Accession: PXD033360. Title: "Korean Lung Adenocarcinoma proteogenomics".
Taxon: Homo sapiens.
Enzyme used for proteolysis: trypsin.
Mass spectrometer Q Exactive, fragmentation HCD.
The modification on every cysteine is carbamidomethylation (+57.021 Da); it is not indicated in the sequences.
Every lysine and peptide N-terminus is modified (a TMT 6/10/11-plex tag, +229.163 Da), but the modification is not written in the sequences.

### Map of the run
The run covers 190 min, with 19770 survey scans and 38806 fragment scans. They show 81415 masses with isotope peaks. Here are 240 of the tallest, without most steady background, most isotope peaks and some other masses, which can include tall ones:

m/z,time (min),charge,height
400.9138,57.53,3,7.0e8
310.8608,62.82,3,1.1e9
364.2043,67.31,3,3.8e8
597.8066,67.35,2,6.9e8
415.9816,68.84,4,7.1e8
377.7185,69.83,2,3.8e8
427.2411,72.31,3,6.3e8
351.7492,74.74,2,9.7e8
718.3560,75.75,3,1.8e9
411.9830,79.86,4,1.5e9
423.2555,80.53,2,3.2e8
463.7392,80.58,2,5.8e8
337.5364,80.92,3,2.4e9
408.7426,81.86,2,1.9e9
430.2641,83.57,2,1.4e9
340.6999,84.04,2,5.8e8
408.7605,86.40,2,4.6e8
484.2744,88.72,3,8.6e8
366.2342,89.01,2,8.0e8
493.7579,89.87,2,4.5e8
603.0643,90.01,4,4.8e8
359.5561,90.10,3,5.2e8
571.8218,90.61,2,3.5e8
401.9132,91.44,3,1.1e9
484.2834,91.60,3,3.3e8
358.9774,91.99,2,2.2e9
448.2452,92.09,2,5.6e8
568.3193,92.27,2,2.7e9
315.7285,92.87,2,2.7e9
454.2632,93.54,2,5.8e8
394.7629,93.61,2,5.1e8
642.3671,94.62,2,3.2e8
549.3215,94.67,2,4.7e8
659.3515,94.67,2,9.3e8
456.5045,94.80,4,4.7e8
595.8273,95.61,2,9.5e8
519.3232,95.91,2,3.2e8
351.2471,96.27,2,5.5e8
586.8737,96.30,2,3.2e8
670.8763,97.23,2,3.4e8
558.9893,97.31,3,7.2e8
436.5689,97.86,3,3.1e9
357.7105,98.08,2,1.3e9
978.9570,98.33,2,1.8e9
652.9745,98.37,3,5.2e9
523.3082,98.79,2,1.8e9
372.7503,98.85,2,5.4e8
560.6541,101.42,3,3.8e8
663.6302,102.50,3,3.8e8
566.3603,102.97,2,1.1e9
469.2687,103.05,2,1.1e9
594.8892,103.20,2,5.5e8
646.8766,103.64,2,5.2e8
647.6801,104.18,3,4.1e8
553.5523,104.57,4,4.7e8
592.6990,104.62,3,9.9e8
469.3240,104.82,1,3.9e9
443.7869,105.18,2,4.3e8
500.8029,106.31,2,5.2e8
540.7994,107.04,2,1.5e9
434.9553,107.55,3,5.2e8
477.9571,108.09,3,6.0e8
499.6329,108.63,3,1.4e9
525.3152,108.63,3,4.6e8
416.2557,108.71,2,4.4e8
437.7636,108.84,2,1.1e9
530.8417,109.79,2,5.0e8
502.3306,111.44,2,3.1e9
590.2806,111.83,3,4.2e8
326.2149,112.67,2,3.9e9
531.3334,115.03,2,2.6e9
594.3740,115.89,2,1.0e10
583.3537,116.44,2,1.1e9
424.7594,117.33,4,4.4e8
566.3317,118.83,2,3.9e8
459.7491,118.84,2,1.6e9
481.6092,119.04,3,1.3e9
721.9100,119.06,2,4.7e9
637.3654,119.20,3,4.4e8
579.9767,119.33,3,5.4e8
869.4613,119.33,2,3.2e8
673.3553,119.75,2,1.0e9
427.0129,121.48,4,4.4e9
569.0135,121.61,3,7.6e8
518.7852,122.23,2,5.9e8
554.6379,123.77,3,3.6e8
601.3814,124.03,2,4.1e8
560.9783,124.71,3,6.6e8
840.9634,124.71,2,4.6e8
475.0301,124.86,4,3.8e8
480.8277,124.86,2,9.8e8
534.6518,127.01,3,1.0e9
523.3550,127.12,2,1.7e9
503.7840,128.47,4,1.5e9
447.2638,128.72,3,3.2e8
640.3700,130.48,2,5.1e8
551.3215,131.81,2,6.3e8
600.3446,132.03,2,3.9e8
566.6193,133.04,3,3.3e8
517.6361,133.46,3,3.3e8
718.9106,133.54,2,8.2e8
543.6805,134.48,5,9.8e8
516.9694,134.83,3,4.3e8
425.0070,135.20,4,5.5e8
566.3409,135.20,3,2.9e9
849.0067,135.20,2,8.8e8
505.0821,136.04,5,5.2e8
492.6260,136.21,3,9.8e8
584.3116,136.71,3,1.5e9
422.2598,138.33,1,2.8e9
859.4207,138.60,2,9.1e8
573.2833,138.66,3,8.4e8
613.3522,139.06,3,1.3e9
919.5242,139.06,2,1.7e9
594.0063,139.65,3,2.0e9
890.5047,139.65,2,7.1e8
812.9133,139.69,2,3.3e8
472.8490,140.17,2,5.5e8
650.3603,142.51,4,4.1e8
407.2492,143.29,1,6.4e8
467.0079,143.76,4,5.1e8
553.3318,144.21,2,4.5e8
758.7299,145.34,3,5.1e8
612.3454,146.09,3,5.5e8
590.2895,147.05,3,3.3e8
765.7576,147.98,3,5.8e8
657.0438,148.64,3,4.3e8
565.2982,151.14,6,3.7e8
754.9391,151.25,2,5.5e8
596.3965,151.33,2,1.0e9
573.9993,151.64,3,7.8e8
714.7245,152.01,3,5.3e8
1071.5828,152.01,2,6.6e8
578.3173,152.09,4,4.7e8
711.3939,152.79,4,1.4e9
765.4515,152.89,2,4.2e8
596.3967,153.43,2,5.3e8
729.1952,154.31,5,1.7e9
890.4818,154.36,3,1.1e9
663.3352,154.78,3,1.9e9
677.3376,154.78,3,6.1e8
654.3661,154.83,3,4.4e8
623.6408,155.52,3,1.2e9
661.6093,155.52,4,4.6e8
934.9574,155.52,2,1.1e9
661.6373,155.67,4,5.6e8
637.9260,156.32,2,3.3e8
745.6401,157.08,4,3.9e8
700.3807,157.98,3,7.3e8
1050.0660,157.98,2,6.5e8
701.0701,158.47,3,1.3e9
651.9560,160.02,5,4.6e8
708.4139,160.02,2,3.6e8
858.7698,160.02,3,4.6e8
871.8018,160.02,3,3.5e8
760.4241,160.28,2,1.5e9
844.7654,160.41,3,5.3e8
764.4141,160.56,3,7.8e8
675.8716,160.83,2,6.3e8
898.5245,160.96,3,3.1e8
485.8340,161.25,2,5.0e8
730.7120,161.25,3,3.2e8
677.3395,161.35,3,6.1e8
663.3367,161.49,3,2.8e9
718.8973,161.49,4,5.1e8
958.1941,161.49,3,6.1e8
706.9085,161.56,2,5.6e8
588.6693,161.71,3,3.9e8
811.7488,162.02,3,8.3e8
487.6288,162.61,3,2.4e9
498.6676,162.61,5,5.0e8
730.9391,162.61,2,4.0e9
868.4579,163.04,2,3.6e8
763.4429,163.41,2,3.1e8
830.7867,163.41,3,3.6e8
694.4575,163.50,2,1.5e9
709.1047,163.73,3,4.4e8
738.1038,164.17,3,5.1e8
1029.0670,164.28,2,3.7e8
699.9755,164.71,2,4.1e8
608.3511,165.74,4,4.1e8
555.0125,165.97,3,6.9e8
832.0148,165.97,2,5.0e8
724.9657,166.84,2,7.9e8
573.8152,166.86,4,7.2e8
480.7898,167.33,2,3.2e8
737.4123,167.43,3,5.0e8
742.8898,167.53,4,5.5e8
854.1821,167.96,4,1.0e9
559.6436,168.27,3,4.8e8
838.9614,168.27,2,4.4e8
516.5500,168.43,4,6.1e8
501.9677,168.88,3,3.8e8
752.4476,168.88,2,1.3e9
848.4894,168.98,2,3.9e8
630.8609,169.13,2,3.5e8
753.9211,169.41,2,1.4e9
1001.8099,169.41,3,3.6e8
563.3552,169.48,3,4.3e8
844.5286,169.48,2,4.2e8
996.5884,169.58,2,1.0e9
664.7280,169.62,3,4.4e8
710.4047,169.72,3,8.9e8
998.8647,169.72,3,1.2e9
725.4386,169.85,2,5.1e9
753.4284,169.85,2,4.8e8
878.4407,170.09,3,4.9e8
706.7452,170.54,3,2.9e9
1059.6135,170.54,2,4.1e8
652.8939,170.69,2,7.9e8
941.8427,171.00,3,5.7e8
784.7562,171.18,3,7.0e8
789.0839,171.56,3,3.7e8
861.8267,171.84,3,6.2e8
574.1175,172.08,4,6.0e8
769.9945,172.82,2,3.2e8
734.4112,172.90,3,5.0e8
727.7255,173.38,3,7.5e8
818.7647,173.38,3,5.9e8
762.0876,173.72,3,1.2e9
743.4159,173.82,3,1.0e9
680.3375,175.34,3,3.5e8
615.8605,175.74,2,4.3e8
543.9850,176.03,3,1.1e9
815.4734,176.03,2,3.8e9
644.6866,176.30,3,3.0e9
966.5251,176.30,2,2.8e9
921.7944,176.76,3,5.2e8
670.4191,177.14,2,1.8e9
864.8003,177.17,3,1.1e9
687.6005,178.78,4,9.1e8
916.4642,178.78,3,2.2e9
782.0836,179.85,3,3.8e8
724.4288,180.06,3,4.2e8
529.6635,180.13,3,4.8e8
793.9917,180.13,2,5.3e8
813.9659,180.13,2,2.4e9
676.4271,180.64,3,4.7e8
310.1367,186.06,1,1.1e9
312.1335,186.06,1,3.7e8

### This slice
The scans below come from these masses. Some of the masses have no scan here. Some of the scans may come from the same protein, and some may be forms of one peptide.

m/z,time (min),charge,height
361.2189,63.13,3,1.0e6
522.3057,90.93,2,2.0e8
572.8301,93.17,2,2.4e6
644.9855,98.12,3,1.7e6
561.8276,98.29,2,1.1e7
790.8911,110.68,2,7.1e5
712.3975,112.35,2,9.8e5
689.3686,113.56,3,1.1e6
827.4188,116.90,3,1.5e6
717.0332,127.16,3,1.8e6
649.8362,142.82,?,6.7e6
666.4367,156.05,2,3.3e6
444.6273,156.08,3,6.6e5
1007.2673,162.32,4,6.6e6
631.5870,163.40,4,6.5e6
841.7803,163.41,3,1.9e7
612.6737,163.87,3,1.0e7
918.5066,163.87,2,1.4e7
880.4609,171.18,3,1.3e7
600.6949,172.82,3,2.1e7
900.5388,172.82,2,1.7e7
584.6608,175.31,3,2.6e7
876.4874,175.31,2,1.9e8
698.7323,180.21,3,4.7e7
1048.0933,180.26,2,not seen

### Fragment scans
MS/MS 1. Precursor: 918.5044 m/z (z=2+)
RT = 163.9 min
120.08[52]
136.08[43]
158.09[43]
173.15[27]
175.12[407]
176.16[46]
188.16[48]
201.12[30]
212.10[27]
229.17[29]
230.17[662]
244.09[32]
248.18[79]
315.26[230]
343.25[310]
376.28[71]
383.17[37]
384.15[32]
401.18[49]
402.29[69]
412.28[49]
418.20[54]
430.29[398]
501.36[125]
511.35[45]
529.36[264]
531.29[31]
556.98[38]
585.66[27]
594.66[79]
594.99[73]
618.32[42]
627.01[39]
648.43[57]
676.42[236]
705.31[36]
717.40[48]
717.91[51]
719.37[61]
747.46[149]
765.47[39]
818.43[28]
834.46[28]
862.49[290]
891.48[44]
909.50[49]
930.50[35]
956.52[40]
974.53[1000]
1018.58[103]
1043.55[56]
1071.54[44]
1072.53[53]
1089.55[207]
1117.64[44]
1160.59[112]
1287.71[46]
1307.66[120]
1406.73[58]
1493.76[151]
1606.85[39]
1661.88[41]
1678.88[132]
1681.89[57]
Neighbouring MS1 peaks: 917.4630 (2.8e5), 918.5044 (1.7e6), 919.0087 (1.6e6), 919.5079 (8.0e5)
Ranked matches:
#1 LSVFAN[+0.9840]GVVTSIQDR 0.99
Explained peaks: imm F = 120.08, y1-NH3 = 158.09, y1 = 175.12, internal VT = 201.12, whole tag = 230.17, internal QD = 244.09, a1 = 315.26, b1 = 343.25, y3-NH3 = 401.18, a2 = 402.29, b2-H2O = 412.28, y3 = 418.20, b2 = 430.29, a3 = 501.36, b3-H2O = 511.35, b3 = 529.36, y4 = 531.29, y5 = 618.32, a4 = 648.43, b4 = 676.42, y6 = 719.37, b5 = 747.46, y7 = 818.43, b6 = 862.49, precursor-H2O²⁺ = 909.50, y9-H2O = 956.52, y9 = 974.53, b8 = 1018.58, y10-H2O = 1071.54, y10-NH3 = 1072.53, y10 = 1089.55, b9 = 1117.64, y11 = 1160.59, b11-H2O = 1287.71, y12 = 1307.66, y13 = 1406.73, y14 = 1493.76, b14 = 1661.88

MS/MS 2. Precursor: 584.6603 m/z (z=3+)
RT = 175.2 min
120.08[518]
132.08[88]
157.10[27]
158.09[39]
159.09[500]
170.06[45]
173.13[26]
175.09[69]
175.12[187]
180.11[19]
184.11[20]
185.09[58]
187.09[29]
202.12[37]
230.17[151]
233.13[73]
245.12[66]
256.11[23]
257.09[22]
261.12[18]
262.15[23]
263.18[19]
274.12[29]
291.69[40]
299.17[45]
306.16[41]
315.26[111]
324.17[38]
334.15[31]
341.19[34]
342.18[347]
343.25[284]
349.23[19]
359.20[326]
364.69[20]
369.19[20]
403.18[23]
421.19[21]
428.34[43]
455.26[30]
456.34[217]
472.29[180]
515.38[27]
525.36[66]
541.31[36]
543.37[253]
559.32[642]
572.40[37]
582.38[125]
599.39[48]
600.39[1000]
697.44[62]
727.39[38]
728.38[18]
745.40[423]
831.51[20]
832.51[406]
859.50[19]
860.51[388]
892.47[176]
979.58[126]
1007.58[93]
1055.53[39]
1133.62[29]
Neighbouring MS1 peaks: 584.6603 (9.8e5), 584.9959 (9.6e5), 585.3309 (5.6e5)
Ranked matches:
#1 LLSGPYFWSLPSR 0.99
Explained peaks: imm F = 120.08, internal PS-CO = 157.10, y1-NH3 = 158.09, imm W = 159.09, y1 = 175.12, y3²⁺ = 180.11, internal PS = 185.09, whole tag = 230.17, internal PY-CO = 233.13, y2-NH3 = 245.12, internal WS-H2O = 256.11, internal PY = 261.12, y2 = 262.15, internal WS = 274.12, internal FW-CO = 306.16, a1 = 315.26, internal FW = 334.15, y3-H2O = 341.19, y3-NH3 = 342.18, b1 = 343.25, y3 = 359.20, y6-NH3²⁺ = 364.69, internal FWS-H2O = 403.18, internal FWS = 421.19, a2 = 428.34, y4-NH3 = 455.26, b2 = 456.34, y4 = 472.29, a3 = 515.38, b3-H2O = 525.36, y5-H2O = 541.31, b3 = 543.37, y5 = 559.32, a4 = 572.40, b4-H2O = 582.38, b4 = 600.39, b5 = 697.44, y6-H2O = 727.39, y6-NH3 = 728.38, y6 = 745.40, a6 = 832.51, b6 = 860.51, y7 = 892.47, a7 = 979.58, b7 = 1007.58, y8 = 1055.53

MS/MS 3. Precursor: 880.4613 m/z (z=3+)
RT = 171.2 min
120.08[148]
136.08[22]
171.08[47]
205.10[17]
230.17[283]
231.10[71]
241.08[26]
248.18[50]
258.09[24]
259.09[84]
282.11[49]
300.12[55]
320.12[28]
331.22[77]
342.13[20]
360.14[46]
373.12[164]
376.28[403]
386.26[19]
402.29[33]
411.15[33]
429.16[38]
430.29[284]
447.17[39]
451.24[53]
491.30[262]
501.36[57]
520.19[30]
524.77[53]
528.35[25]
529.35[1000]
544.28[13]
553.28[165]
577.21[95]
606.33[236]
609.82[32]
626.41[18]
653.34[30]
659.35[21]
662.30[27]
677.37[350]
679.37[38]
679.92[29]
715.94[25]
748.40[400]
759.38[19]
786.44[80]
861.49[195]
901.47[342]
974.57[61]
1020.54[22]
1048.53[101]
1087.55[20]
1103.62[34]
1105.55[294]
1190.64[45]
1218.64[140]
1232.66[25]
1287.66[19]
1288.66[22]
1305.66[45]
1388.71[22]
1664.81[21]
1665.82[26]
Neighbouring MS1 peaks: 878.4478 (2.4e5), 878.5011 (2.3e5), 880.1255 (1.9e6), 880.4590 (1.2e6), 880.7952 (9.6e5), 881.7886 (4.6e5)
Ranked matches:
#1 TVVPCDFGLSTEEILAADDK via the M+1 peak 0.99
Explained peaks: imm F = 120.08, internal FG = 205.10, whole tag = 230.17, internal TE = 231.10, internal EE-H2O = 241.08, internal PC = 258.09, internal EE = 259.09, internal DFG = 320.12, b1 = 331.22, internal TEE-H2O = 342.13, internal TEE = 360.14, internal PCD = 373.12, y1 = 376.28, a2 = 402.29, b2 = 430.29, internal STEE = 447.17, y2 = 491.30, a3 = 501.36, internal PCDF = 520.19, b3 = 529.35, internal PCDFG = 577.21, y3 = 606.33, b4 = 626.41, y4-H2O = 659.35, y4 = 677.37, y5 = 748.40, b5 = 786.44, y6 = 861.49, b6 = 901.47, y7 = 974.57, a7 = 1020.54, b7 = 1048.53, b8-H2O = 1087.55, y8 = 1103.62, b8 = 1105.55, a9 = 1190.64, b9 = 1218.64, y9 = 1232.66, b10-H2O = 1287.66, b10-H2O M+1 = 1288.66, b10 = 1305.66, b11-H2O = 1388.71, b13 = 1664.81, b13 M+1 = 1665.82

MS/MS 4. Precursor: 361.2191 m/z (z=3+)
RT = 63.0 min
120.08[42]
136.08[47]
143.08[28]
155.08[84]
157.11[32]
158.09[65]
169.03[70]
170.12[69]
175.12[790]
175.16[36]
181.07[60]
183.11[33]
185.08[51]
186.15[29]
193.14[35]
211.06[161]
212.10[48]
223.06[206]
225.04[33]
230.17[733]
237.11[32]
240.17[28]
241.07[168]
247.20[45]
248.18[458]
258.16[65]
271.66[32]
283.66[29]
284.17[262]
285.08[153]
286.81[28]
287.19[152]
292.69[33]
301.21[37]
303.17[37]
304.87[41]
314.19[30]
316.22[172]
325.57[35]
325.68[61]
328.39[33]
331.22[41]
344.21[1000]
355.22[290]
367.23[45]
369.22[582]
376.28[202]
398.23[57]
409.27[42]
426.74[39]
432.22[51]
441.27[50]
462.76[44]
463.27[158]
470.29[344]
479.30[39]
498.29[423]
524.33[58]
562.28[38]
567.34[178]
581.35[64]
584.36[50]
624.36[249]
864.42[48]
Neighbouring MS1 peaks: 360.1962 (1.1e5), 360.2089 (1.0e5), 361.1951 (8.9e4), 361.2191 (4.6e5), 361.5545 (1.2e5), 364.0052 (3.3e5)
Ranked matches:
#1 GGPGPGVRR 0.85
#2 anything else 0.15
Explained peaks: internal GP = 155.08, y1-H2O = 157.11, y1-NH3 = 158.09, y1 = 175.12, internal GPG = 212.10, whole tag = 230.17, y5-NH3²⁺ = 284.17, b1 = 287.19, y5²⁺ = 292.69, y2-NH3 = 314.19, a2 = 316.22, y2 = 331.22, b2 = 344.21, precursor-H2O³⁺ = 355.22, y8²⁺ = 398.23, b3 = 441.27, y4-NH3 = 470.29, b4 = 498.29, y5-NH3 = 567.34, y5 = 584.36, y6-NH3 = 624.36

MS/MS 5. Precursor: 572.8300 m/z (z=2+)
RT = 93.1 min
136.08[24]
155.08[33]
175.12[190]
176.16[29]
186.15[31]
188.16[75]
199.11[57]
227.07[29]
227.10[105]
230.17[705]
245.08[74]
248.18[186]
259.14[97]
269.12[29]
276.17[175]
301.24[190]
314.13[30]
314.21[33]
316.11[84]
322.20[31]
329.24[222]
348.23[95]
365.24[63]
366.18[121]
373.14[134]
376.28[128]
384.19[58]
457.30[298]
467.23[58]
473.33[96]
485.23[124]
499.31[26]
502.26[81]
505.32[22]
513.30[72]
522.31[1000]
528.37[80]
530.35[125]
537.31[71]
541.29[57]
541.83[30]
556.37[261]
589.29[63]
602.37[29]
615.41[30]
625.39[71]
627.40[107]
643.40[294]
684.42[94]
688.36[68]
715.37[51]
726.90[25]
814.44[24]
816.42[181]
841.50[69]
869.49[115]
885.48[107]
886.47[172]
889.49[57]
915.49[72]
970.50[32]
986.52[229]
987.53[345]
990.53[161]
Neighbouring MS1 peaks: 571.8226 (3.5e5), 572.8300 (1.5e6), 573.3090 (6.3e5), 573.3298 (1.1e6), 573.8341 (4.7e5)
Ranked matches:
#1 VQVSPERT 0.99
Explained peaks: whole tag = 230.17, y2-NH3 = 259.14, y2 = 276.17, a1 = 301.24, internal SPE = 314.13, b1 = 329.24, b2 = 457.30, y4-NH3 = 485.23, y4 = 502.26, b7²⁺ = 513.30, a3 = 528.37, b3 = 556.37, y5 = 589.29, a4 = 615.41, b4-H2O = 625.39, b4 = 643.40, y6 = 688.36, y7 = 816.42, a6 = 841.50, b6 = 869.49

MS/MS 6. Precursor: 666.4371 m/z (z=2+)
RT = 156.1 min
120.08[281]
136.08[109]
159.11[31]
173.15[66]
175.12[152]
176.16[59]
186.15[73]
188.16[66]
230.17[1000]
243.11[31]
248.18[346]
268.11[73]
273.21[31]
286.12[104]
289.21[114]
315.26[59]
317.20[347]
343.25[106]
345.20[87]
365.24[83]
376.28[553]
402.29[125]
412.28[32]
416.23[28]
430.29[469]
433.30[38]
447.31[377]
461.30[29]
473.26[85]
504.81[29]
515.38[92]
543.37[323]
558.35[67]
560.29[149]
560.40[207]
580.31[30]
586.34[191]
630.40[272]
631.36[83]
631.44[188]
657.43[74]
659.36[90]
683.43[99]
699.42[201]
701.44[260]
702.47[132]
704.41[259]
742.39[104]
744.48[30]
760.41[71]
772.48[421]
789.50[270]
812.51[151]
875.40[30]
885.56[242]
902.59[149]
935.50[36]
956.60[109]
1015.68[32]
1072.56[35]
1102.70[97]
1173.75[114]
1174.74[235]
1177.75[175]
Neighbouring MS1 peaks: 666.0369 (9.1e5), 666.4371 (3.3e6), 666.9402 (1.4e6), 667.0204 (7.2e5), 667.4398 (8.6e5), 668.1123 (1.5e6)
Ranked matches:
#1 SLLSAALAK 0.99
Explained peaks: whole tag = 230.17, a1 = 289.21, b1 = 317.20, y1 = 376.28, a2 = 402.29, b2-H2O = 412.28, b2 = 430.29, y2 = 447.31, a3 = 515.38, b3 = 543.37, y3 = 560.40, b4 = 630.40, y4 = 631.44, precursor-H2O²⁺ = 657.43, b5-H2O = 683.43, b5 = 701.44, y5 = 702.47, a6 = 744.48, b6 = 772.48, y6 = 789.50, b7 = 885.56, y7 = 902.59, b8 = 956.60, y8 = 1015.68

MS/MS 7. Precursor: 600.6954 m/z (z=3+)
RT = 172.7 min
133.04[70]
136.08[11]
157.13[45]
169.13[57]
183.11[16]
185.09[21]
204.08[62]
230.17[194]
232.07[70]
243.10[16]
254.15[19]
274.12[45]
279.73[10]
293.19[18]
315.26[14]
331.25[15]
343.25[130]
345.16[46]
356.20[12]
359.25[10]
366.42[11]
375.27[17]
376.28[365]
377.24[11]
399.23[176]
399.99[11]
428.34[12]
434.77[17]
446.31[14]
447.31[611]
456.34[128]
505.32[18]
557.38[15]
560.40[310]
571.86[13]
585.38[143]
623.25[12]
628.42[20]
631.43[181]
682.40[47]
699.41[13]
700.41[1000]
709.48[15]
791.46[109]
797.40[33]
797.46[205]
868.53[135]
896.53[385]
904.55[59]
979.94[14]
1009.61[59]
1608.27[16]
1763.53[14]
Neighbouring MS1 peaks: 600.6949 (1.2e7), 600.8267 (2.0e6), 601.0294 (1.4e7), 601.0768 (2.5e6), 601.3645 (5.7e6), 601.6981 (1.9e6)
Ranked matches:
#1 LLEDPVLCALAK 0.99
Explained peaks: imm C(cam) = 133.04, internal CA-CO = 204.08, whole tag = 230.17, internal CA = 232.07, internal LC = 274.12, a1 = 315.26, b1 = 343.25, internal LCA = 345.16, y1-NH3 = 359.25, y1 = 376.28, a2 = 428.34, y2 = 447.31, b2 = 456.34, a3 = 557.38, y3 = 560.40, b3 = 585.38, y4 = 631.43, b4-H2O = 682.40, b4 = 700.41, y5 = 791.46, b5 = 797.46, a6 = 868.53, b6 = 896.53, y6 = 904.55, b7 = 1009.61

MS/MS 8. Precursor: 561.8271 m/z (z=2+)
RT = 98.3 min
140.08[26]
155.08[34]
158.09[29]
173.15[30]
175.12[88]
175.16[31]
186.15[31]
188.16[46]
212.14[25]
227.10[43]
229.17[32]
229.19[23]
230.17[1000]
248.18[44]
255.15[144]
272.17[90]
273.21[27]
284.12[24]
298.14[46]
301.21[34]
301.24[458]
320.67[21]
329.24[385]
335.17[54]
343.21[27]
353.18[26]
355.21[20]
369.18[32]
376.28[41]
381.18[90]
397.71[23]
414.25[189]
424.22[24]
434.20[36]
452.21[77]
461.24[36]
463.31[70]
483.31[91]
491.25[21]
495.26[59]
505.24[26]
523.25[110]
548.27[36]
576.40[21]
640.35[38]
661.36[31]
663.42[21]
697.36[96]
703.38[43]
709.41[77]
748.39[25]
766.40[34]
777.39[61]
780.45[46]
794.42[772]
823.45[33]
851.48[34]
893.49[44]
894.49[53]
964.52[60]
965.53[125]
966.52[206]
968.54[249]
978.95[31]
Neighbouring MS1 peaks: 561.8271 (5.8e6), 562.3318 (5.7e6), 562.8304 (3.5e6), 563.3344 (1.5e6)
Ranked matches:
#1 VPGPEAAPR 0.99
Explained peaks: internal PG = 155.08, y1-NH3 = 158.09, y1 = 175.12, internal PE = 227.10, whole tag = 230.17, y2-NH3 = 255.15, y2 = 272.17, internal GPE = 284.12, internal PEA = 298.14, a1 = 301.24, y6²⁺ = 320.67, b1 = 329.24, y3 = 343.21, internal PEAA = 369.18, internal PGPE = 381.18, y8²⁺ = 397.71, y4 = 414.25, internal PGPEA = 452.21, b3 = 483.31, internal PGPEAA = 523.25, y6 = 640.35, y7 = 697.36, b5 = 709.41, y8-NH3 = 777.39, b6 = 780.45, y8 = 794.42, b7 = 851.48

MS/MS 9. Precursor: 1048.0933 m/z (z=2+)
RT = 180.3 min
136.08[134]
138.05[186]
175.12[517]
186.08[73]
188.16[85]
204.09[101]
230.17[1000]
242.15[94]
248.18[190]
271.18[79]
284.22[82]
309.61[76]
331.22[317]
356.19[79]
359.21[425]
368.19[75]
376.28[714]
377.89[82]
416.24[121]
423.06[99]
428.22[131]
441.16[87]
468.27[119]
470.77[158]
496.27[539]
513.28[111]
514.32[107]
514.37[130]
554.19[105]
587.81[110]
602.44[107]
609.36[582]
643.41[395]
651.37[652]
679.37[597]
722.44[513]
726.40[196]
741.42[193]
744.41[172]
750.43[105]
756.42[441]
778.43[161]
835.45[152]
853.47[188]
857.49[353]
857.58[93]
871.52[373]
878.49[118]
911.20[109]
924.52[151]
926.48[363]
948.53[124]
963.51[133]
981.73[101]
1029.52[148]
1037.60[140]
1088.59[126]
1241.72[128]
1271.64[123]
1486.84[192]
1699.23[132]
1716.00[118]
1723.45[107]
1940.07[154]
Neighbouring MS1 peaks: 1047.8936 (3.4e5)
Ranked matches:
#1 EHLLMALADLDELLIR via the M+1 peak 0.99
Explained peaks: y1 = 175.12, whole tag = 230.17, y2-NH3 = 271.18, a1 = 331.22, b1 = 359.21, a2 = 468.27, b2 = 496.27, y4 = 514.37, b3 = 609.36, y5 = 643.41, b4 = 722.44, b11²⁺ = 726.40, b5 = 853.47, y7 = 871.52, b6 = 924.52, b7 = 1037.60, y11 = 1241.72

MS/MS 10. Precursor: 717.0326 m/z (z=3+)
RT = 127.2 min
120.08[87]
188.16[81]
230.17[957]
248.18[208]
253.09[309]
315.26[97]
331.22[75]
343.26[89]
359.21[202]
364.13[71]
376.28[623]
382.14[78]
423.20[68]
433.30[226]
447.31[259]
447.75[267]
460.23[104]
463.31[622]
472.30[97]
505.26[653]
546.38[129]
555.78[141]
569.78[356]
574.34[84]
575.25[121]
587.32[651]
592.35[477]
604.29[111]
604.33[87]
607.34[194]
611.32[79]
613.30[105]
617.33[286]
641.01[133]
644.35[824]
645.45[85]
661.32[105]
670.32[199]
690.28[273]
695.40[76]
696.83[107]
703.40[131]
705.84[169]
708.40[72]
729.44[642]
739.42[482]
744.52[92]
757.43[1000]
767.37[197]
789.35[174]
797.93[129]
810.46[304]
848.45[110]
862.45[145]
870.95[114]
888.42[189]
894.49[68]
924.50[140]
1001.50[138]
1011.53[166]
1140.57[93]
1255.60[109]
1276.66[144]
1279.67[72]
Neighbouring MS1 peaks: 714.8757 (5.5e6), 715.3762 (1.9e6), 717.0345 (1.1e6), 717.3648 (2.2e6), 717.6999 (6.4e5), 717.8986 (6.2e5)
Ranked matches:
#1 EIN[+0.9840]GIHDESNAFESK 0.99
Explained peaks: imm F = 120.08, whole tag = 230.17, internal HD = 253.09, a1 = 331.22, b1 = 359.21, internal HDE-H2O = 364.13, y1 = 376.28, internal HDE = 382.14, internal N[+0.9840]GIH = 423.20, b6²⁺ = 447.75, y2 = 463.31, b2 = 472.30, b7²⁺ = 505.26, b8²⁺ = 569.78, y3-H2O = 574.34, b3 = 587.32, y3 = 592.35, b9-H2O²⁺ = 604.29, b9²⁺ = 613.30, b4 = 644.35, b10-H2O²⁺ = 661.32, b10²⁺ = 670.32, y10²⁺ = 696.83, b11²⁺ = 705.84, a5 = 729.44, y4 = 739.42, b5 = 757.43, y5 = 810.46, b6 = 894.49, y6 = 924.50, y7 = 1011.53, y8 = 1140.57, y9 = 1255.60

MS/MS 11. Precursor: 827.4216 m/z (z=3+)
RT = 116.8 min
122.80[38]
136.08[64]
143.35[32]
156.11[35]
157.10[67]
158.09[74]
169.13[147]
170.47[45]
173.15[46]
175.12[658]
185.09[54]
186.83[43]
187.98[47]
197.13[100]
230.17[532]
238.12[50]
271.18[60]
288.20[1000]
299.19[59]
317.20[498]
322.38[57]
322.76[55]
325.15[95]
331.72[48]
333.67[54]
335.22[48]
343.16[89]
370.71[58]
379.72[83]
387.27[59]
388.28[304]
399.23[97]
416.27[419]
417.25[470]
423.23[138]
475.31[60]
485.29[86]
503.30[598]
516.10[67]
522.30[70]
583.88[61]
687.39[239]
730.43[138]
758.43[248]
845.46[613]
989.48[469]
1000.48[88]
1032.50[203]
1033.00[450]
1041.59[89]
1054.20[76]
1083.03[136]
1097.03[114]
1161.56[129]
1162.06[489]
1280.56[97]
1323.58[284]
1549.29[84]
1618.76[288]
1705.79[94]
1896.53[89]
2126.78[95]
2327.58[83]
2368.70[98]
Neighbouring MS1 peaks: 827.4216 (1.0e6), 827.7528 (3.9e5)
Ranked matches:
#1 SVSPSASPVVCYQSNRDELR 0.99
Explained peaks: imm Y = 136.08, internal SP-CO = 157.10, y1-NH3 = 158.09, internal PV-CO = 169.13, y1 = 175.12, internal SP = 185.09, internal PV = 197.13, whole tag = 230.17, y2-NH3 = 271.18, y2 = 288.20, b1 = 317.20, internal SPSA = 343.16, a2 = 388.28, y3-H2O = 399.23, b2 = 416.27, y3 = 417.25, a3 = 475.31, b3-H2O = 485.29, b3 = 503.30, b5 = 687.39, a6 = 730.43, b6 = 758.43, b7 = 845.46, y17²⁺ = 989.48, y8-NH3 = 1000.48, b17²⁺ = 1032.50, y18²⁺ = 1033.00, b9 = 1041.59, b18²⁺ = 1097.03, y10-NH3 = 1323.58, y13-NH3 = 1618.76, y14-NH3 = 1705.79

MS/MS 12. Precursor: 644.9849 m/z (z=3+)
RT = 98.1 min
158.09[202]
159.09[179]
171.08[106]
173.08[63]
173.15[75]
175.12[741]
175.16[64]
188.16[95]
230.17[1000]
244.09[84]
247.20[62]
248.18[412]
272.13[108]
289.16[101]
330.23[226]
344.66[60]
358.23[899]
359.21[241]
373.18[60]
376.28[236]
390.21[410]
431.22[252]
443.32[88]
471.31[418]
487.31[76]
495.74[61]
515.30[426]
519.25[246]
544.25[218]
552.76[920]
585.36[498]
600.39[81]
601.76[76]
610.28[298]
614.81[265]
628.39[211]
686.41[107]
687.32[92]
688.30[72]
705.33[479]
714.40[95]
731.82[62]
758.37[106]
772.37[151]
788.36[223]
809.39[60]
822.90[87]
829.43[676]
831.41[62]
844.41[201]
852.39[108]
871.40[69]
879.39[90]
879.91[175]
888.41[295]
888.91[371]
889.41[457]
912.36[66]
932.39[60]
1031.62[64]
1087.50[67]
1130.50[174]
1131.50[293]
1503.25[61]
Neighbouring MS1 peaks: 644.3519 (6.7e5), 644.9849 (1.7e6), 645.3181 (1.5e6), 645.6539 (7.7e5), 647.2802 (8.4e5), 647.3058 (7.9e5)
Ranked matches:
#1 QINEDNERWETNR 0.99
Explained peaks: y1-NH3 = 158.09, imm W = 159.09, y1 = 175.12, whole tag = 230.17, internal NE = 244.09, y2-NH3 = 272.13, y2 = 289.16, a1 = 330.23, y5-NH3²⁺ = 344.66, b1 = 358.23, y3-NH3 = 373.18, y3 = 390.21, y6²⁺ = 431.22, a2 = 443.32, b2 = 471.31, y7²⁺ = 495.74, y4 = 519.25, y8-NH3²⁺ = 544.25, y8²⁺ = 552.76, b3 = 585.36, y9-NH3²⁺ = 601.76, y9²⁺ = 610.28, b8²⁺ = 614.81, a4 = 686.41, y5-H2O = 687.32, y5-NH3 = 688.30, y5 = 705.33, b4 = 714.40, y11²⁺ = 731.82, b10²⁺ = 772.37, y12²⁺ = 788.36, b11²⁺ = 822.90, b5 = 829.43, y6-NH3 = 844.41, b12-NH3²⁺ = 871.40, b12²⁺ = 879.91, y8-NH3 = 1087.50

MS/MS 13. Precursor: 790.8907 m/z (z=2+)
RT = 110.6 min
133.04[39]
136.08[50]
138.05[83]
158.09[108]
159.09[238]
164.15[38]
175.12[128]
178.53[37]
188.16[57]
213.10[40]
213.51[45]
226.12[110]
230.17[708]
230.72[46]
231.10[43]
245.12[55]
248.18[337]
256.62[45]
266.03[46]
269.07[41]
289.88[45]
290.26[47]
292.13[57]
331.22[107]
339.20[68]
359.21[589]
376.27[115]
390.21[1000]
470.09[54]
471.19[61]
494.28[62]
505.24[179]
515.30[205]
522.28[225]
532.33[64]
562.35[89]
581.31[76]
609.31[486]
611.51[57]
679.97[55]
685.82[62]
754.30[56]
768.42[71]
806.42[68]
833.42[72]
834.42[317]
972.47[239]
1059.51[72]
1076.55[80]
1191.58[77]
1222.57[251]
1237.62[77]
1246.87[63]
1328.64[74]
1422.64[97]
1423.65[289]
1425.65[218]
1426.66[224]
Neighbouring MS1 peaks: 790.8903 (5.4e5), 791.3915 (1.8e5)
Ranked matches:
#1 EYSPQLEDAGSR 0.99
Explained peaks: imm Y = 136.08, y1-NH3 = 158.09, y1 = 175.12, internal PQ = 226.12, whole tag = 230.17, y2-NH3 = 245.12, a1 = 331.22, internal PQL = 339.20, b1 = 359.21, y4 = 390.21, a2 = 494.28, y5 = 505.24, b2 = 522.28, a3 = 581.31, b3 = 609.31, a5 = 806.42, b5 = 834.42, y9 = 972.47, y10 = 1059.51, b7 = 1076.55, b8 = 1191.58, y11 = 1222.57

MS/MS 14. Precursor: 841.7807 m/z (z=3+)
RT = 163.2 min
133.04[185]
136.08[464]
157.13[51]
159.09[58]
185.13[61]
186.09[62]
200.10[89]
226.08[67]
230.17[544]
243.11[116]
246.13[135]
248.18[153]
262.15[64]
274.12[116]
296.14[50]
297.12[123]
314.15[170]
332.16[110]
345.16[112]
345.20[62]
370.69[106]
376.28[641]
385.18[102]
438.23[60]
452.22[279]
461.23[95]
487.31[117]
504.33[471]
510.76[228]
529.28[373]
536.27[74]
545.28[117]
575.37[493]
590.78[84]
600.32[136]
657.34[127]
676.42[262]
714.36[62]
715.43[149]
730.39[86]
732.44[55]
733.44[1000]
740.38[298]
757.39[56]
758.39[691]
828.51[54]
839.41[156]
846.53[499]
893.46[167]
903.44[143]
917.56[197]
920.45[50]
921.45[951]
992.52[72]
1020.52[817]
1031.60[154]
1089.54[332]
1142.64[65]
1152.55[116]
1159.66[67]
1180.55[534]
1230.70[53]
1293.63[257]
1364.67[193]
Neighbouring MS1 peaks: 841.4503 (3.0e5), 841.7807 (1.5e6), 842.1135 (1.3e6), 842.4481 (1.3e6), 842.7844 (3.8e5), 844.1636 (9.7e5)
Ranked matches:
#1 PSDAGTYVCLAQNALGTAQK 0.99
Explained peaks: imm C(cam) = 133.04, imm Y = 136.08, internal LA-CO = 157.13, internal LA = 185.13, internal NA = 186.09, internal AQ = 200.10, whole tag = 230.17, internal QN = 243.11, internal CL-CO = 246.13, internal CL = 274.12, internal AQN = 314.15, internal CLA = 345.16, y1 = 376.28, internal AQNA = 385.18, y2-NH3 = 487.31, y2 = 504.33, b3 = 529.28, y3 = 575.37, b4 = 600.32, b5 = 657.34, y4 = 676.42, y5-H2O = 715.43, a6 = 730.39, y5 = 733.44, b6-H2O = 740.38, b6 = 758.39, y6-H2O = 828.51, y6 = 846.53, a7 = 893.46, b7-H2O = 903.44, y7 = 917.56, b7 = 921.45, a8 = 992.52, b8 = 1020.52, y8 = 1031.60, y9-NH3 = 1142.64, a9 = 1152.55, y9 = 1159.66, b9 = 1180.55, y10 = 1230.70, b10 = 1293.63, b11 = 1364.67

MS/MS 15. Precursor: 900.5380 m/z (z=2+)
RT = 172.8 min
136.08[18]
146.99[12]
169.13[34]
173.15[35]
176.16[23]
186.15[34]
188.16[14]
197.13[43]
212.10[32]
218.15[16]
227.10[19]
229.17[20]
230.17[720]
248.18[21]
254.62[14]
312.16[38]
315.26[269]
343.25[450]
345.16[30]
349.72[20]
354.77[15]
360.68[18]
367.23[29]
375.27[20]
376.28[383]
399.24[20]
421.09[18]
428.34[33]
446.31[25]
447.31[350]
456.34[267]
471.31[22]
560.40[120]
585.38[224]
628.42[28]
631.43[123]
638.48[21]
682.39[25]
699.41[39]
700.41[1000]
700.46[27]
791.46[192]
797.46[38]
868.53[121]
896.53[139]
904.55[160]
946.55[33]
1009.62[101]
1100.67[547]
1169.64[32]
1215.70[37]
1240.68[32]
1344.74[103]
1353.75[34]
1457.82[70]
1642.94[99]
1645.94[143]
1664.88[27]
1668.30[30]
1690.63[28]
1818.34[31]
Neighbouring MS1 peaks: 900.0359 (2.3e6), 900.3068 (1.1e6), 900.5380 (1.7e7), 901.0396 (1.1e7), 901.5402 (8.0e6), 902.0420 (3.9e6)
Same neutral mass as scan 7, at another charge and at about the same time. The peaks in common include scan 7's b6, b7, y1, y2, y3, y4, y5 and y6.
Ranked matches:
#1 LLEDPVLCALAK 0.99
Explained peaks: internal PV-CO = 169.13, internal PV = 197.13, whole tag = 230.17, internal DPV = 312.16, a1 = 315.26, b1 = 343.25, internal LCA = 345.16, y1 = 376.28, a2 = 428.34, y2 = 447.31, b2 = 456.34, y3 = 560.40, b3 = 585.38, y4 = 631.43, b4 = 700.41, y5 = 791.46, b5 = 797.46, a6 = 868.53, b6 = 896.53, y6 = 904.55, b7 = 1009.62, y8 = 1100.67, b8 = 1169.64, y9 = 1215.70, b9 = 1240.68, y10 = 1344.74, y11 = 1457.82

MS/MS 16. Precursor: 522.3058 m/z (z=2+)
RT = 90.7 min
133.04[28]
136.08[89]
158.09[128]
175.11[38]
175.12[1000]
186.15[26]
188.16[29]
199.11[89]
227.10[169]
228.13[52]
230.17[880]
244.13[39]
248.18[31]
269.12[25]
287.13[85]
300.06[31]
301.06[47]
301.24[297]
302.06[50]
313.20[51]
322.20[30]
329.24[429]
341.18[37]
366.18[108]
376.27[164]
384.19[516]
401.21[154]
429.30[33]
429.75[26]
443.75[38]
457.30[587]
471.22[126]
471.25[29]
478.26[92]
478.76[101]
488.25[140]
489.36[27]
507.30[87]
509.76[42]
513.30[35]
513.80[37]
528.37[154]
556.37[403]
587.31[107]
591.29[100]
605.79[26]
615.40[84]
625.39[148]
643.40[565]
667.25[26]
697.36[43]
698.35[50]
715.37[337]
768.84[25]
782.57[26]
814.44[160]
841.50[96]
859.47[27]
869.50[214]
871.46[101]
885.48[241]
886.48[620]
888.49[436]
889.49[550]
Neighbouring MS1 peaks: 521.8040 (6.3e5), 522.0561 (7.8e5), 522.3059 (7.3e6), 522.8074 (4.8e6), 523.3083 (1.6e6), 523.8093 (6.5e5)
Compared with scan 5, the neutral mass is about 101.05 Da lighter. The peaks in common include scan 5's b1, b2, b3, b4 and b6. Moved by the same mass: scan 5's y2 to 175.12 (y1 here), y4 to 401.21 (y3 here), y5 to 488.25 (y4 here), y6 to 587.31 (y5 here), y7 to 715.37 (y6 here).
Ranked matches:
#1 VQVSPER 0.99
Explained peaks: y1-NH3 = 158.09, y1 = 175.12, internal PE-CO = 199.11, internal PE = 227.10, internal QV = 228.13, whole tag = 230.17, y2-NH3 = 287.13, a1 = 301.24, b1 = 329.24, y3-NH3 = 384.19, y3 = 401.21, a2 = 429.30, b2 = 457.30, y4-NH3 = 471.22, y4 = 488.25, precursor-H2O²⁺ = 513.30, precursor-H2O²⁺ M+1 = 513.80, a3 = 528.37, b3 = 556.37, y5 = 587.31, a4 = 615.40, b4-H2O = 625.39, b4 = 643.40, y6-H2O = 697.36, y6-NH3 = 698.35, y6 = 715.37, a6 = 841.50, b6 = 869.50

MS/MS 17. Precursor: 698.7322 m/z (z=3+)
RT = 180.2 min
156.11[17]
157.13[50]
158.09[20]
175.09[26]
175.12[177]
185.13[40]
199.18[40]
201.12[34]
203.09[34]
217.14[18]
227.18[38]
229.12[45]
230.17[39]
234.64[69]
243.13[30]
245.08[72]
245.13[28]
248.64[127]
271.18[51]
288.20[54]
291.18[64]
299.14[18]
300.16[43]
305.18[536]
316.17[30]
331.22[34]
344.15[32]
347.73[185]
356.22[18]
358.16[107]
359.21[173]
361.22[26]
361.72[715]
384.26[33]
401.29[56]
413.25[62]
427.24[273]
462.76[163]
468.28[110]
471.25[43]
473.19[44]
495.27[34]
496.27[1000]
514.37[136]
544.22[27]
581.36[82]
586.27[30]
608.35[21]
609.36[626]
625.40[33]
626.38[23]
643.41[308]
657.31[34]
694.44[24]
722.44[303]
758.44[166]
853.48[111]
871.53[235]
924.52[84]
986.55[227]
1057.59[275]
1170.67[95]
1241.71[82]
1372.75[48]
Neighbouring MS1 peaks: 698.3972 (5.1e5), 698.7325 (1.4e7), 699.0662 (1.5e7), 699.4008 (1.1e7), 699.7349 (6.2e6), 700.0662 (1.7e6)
Ranked matches:
#1 EHLLMALADLDELLIR 0.99
Explained peaks: internal AL-CO = 157.13, y1-NH3 = 158.09, internal MA-CO = 175.09, y1 = 175.12, internal AL = 185.13, internal LL-CO = 199.18, internal DL-CO = 201.12, internal MA = 203.09, internal LM-CO = 217.14, internal LL = 227.18, internal DL = 229.12, whole tag = 230.17, internal EL = 243.13, internal DE = 245.08, internal LM = 245.13, b2²⁺ = 248.64, y2-NH3 = 271.18, y2 = 288.20, internal LAD = 300.16, b3²⁺ = 305.18, internal LMA = 316.17, a1 = 331.22, internal DLD = 344.15, internal ELL = 356.22, internal LDE = 358.16, b1 = 359.21, b4²⁺ = 361.72, y3-NH3 = 384.26, y3 = 401.29, b5²⁺ = 427.24, b6²⁺ = 462.76, a2 = 468.28, internal LDEL = 471.25, internal DLDE = 473.19, b2 = 496.27, y4 = 514.37, a3 = 581.36, b3 = 609.36, y5-H2O = 625.40, y5 = 643.41, a4 = 694.44, b4 = 722.44, y6 = 758.44, b5 = 853.48, y7 = 871.53, b6 = 924.52, y8 = 986.55, y9 = 1057.59, y10 = 1170.67, y11 = 1241.71, y12 = 1372.75

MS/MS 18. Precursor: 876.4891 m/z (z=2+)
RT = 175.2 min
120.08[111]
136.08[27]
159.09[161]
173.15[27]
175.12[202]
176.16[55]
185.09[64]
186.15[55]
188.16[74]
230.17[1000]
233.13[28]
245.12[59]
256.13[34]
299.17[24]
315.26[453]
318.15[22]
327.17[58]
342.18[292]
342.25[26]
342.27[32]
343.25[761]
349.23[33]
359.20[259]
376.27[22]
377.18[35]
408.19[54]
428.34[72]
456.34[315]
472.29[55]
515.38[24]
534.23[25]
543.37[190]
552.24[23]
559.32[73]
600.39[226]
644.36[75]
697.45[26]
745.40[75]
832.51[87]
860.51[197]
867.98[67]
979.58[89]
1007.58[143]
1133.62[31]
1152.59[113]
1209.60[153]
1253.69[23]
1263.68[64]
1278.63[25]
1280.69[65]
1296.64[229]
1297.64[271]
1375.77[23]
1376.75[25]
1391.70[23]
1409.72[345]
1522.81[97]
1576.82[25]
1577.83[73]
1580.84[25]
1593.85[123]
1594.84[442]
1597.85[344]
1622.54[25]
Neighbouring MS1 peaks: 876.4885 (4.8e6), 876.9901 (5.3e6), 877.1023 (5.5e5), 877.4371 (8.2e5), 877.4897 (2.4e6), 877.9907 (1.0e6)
Same neutral mass as scan 2, at another charge and at about the same time. Recurring here: that scan's b5, b6, b7, y1, y3, y4, y5 and y6.
Ranked matches:
#1 LLSGPYFWSLPSR 0.99
Explained peaks: imm F = 120.08, imm Y = 136.08, imm W = 159.09, y1 = 175.12, internal PS = 185.09, whole tag = 230.17, y2-NH3 = 245.12, a1 = 315.26, internal GPY = 318.15, y3-NH3 = 342.18, b1 = 343.25, y3 = 359.20, internal PYF = 408.19, a2 = 428.34, b2 = 456.34, y4 = 472.29, a3 = 515.38, b3 = 543.37, y5 = 559.32, b4 = 600.39, b5 = 697.45, y6 = 745.40, a6 = 832.51, b6 = 860.51, precursor-NH3²⁺ = 867.98, a7 = 979.58, b7 = 1007.58, y9 = 1152.59, y10 = 1209.60, y11-H2O = 1278.63, b9 = 1280.69, y11 = 1296.64, y11 M+1 = 1297.64, b10-H2O = 1375.77, y12 = 1409.72

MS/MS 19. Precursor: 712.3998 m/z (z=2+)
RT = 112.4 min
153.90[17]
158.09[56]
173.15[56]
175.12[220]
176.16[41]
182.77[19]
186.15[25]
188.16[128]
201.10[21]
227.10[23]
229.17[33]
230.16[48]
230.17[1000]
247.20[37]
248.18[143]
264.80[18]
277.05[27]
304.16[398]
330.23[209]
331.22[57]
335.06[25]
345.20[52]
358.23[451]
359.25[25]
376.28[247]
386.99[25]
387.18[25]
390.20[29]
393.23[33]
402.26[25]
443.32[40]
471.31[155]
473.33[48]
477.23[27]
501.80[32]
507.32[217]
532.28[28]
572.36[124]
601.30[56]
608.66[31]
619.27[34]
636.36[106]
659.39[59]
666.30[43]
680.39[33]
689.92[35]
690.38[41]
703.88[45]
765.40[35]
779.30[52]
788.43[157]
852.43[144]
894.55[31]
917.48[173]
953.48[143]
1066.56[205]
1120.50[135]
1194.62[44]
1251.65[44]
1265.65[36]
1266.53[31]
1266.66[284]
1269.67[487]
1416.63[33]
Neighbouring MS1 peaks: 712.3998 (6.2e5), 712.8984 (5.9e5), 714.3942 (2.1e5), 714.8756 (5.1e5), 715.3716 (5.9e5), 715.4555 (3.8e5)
Ranked matches:
#1 QLTSEEMK 0.99
Explained peaks: whole tag = 230.17, a1 = 330.23, b1 = 358.23, y1-NH3 = 359.25, y1 = 376.28, a2 = 443.32, b2 = 471.31, y2 = 507.32, b3 = 572.36, y3 = 636.36, b4 = 659.39, precursor-NH3²⁺ = 703.88, y4 = 765.40, b5 = 788.43, y5 = 852.43, b6 = 917.48, y6 = 953.48, y7 = 1066.56

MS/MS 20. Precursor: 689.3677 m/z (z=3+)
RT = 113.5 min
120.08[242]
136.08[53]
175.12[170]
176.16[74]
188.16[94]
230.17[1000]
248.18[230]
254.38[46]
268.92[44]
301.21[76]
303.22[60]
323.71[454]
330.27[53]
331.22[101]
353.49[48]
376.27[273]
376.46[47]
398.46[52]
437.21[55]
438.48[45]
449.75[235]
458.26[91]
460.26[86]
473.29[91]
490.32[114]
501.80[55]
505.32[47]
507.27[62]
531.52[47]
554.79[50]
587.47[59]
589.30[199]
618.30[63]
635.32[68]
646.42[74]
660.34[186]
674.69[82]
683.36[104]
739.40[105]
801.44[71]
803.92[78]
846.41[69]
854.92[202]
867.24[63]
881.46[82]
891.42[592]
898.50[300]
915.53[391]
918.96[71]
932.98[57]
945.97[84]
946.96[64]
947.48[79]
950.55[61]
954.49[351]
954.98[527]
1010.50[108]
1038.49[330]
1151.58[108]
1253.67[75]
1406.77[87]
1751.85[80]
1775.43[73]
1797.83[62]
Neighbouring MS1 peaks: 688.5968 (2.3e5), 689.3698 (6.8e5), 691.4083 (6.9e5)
Ranked matches:
#1 TEEASSGFLPGDRNK 0.99
Explained peaks: imm F = 120.08, whole tag = 230.17, a1 = 303.22, y3²⁺ = 323.71, b1 = 331.22, y1 = 376.27, y6-NH3²⁺ = 449.75, y6²⁺ = 458.26, b2 = 460.26, y2-NH3 = 473.29, y2 = 490.32, b3 = 589.30, y3 = 646.42, b4 = 660.34, precursor-H2O³⁺ = 683.36, y12²⁺ = 739.40, y5-NH3 = 801.44, y13²⁺ = 803.92, b7 = 891.42, y6-NH3 = 898.50, y6 = 915.53, a8 = 1010.50, b8 = 1038.49, b9 = 1151.58, y11 = 1406.77

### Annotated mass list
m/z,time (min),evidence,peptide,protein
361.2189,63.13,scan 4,GGPGPGVRR,PAXX
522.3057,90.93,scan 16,VQVSPER,HSPG2
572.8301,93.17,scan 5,VQVSPERT,HSPG2
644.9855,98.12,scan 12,QINEDNERWETNR,DHX38
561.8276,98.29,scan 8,VPGPEAAPR,PAXX
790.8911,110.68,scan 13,EYSPQLEDAGSR,HSPG2
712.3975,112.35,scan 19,QLTSEEMK,AKR1C2 (or a close relative)
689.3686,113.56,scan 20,TEEASSGFLPGDRNK,LMO7
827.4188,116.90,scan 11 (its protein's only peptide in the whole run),SVSPSASPVVCYQSNRDELR,FSTL1 (rests on one peptide)
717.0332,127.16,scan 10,EIN[+0.9840]GIHDESNAFESK,LMO7
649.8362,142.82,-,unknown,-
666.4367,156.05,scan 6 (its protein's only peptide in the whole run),SLLSAALAK,PDZD8 (rests on one peptide)
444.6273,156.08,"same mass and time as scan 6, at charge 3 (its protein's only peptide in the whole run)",SLLSAALAK,PDZD8 (rests on one peptide)
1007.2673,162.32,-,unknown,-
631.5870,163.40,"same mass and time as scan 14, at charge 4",PSDAGTYVCLAQNALGTAQK,HSPG2
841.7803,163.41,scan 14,PSDAGTYVCLAQNALGTAQK,HSPG2
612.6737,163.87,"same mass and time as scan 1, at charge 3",LSVFAN[+0.9840]GVVTSIQDR,ARFGAP3
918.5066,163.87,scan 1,LSVFAN[+0.9840]GVVTSIQDR,ARFGAP3
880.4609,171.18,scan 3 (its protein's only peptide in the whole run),TVVPCDFGLSTEEILAADDK via the M+1 peak,KRI1 (rests on one peptide)
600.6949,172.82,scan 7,LLEDPVLCALAK,AKR1C2 (or a close relative)
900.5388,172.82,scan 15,LLEDPVLCALAK,AKR1C2 (or a close relative)
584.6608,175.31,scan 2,LLSGPYFWSLPSR,HSPG2
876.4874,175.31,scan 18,LLSGPYFWSLPSR,HSPG2
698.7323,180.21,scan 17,EHLLMALADLDELLIR,HSPG2
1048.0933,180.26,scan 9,EHLLMALADLDELLIR via the M+1 peak,HSPG2

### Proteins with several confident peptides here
- Scans 2, 5, 9, 13, 14, 16, 17 and 18: 6 peptides of Basement membrane-specific heparan sulfate proteoglycan core protein (HSPG2, P98160). These scans cover residues 95-106, 984-996, 1479-1494, 1958-1965 and 3177-3196 of its 4391 residues.
- Scans 4 and 8: 2 peptides of Protein PAXX (PAXX, Q9BUH6). These scans cover residues 112-120 and 170-178 of its 204 residues.
- Scans 7, 15 and 19: 2 peptides of Aldo-keto reductase family 1 member C2 (AKR1C2, P52895). These scans cover residues 235-246 and 287-294 of its 323 residues. Each could also come from a close relative.
- Scans 10 and 20: 2 peptides of LIM domain only protein 7 (LMO7, Q8WWI1). These scans cover residues 1169-1183 and 1406-1420 of its 1683 residues.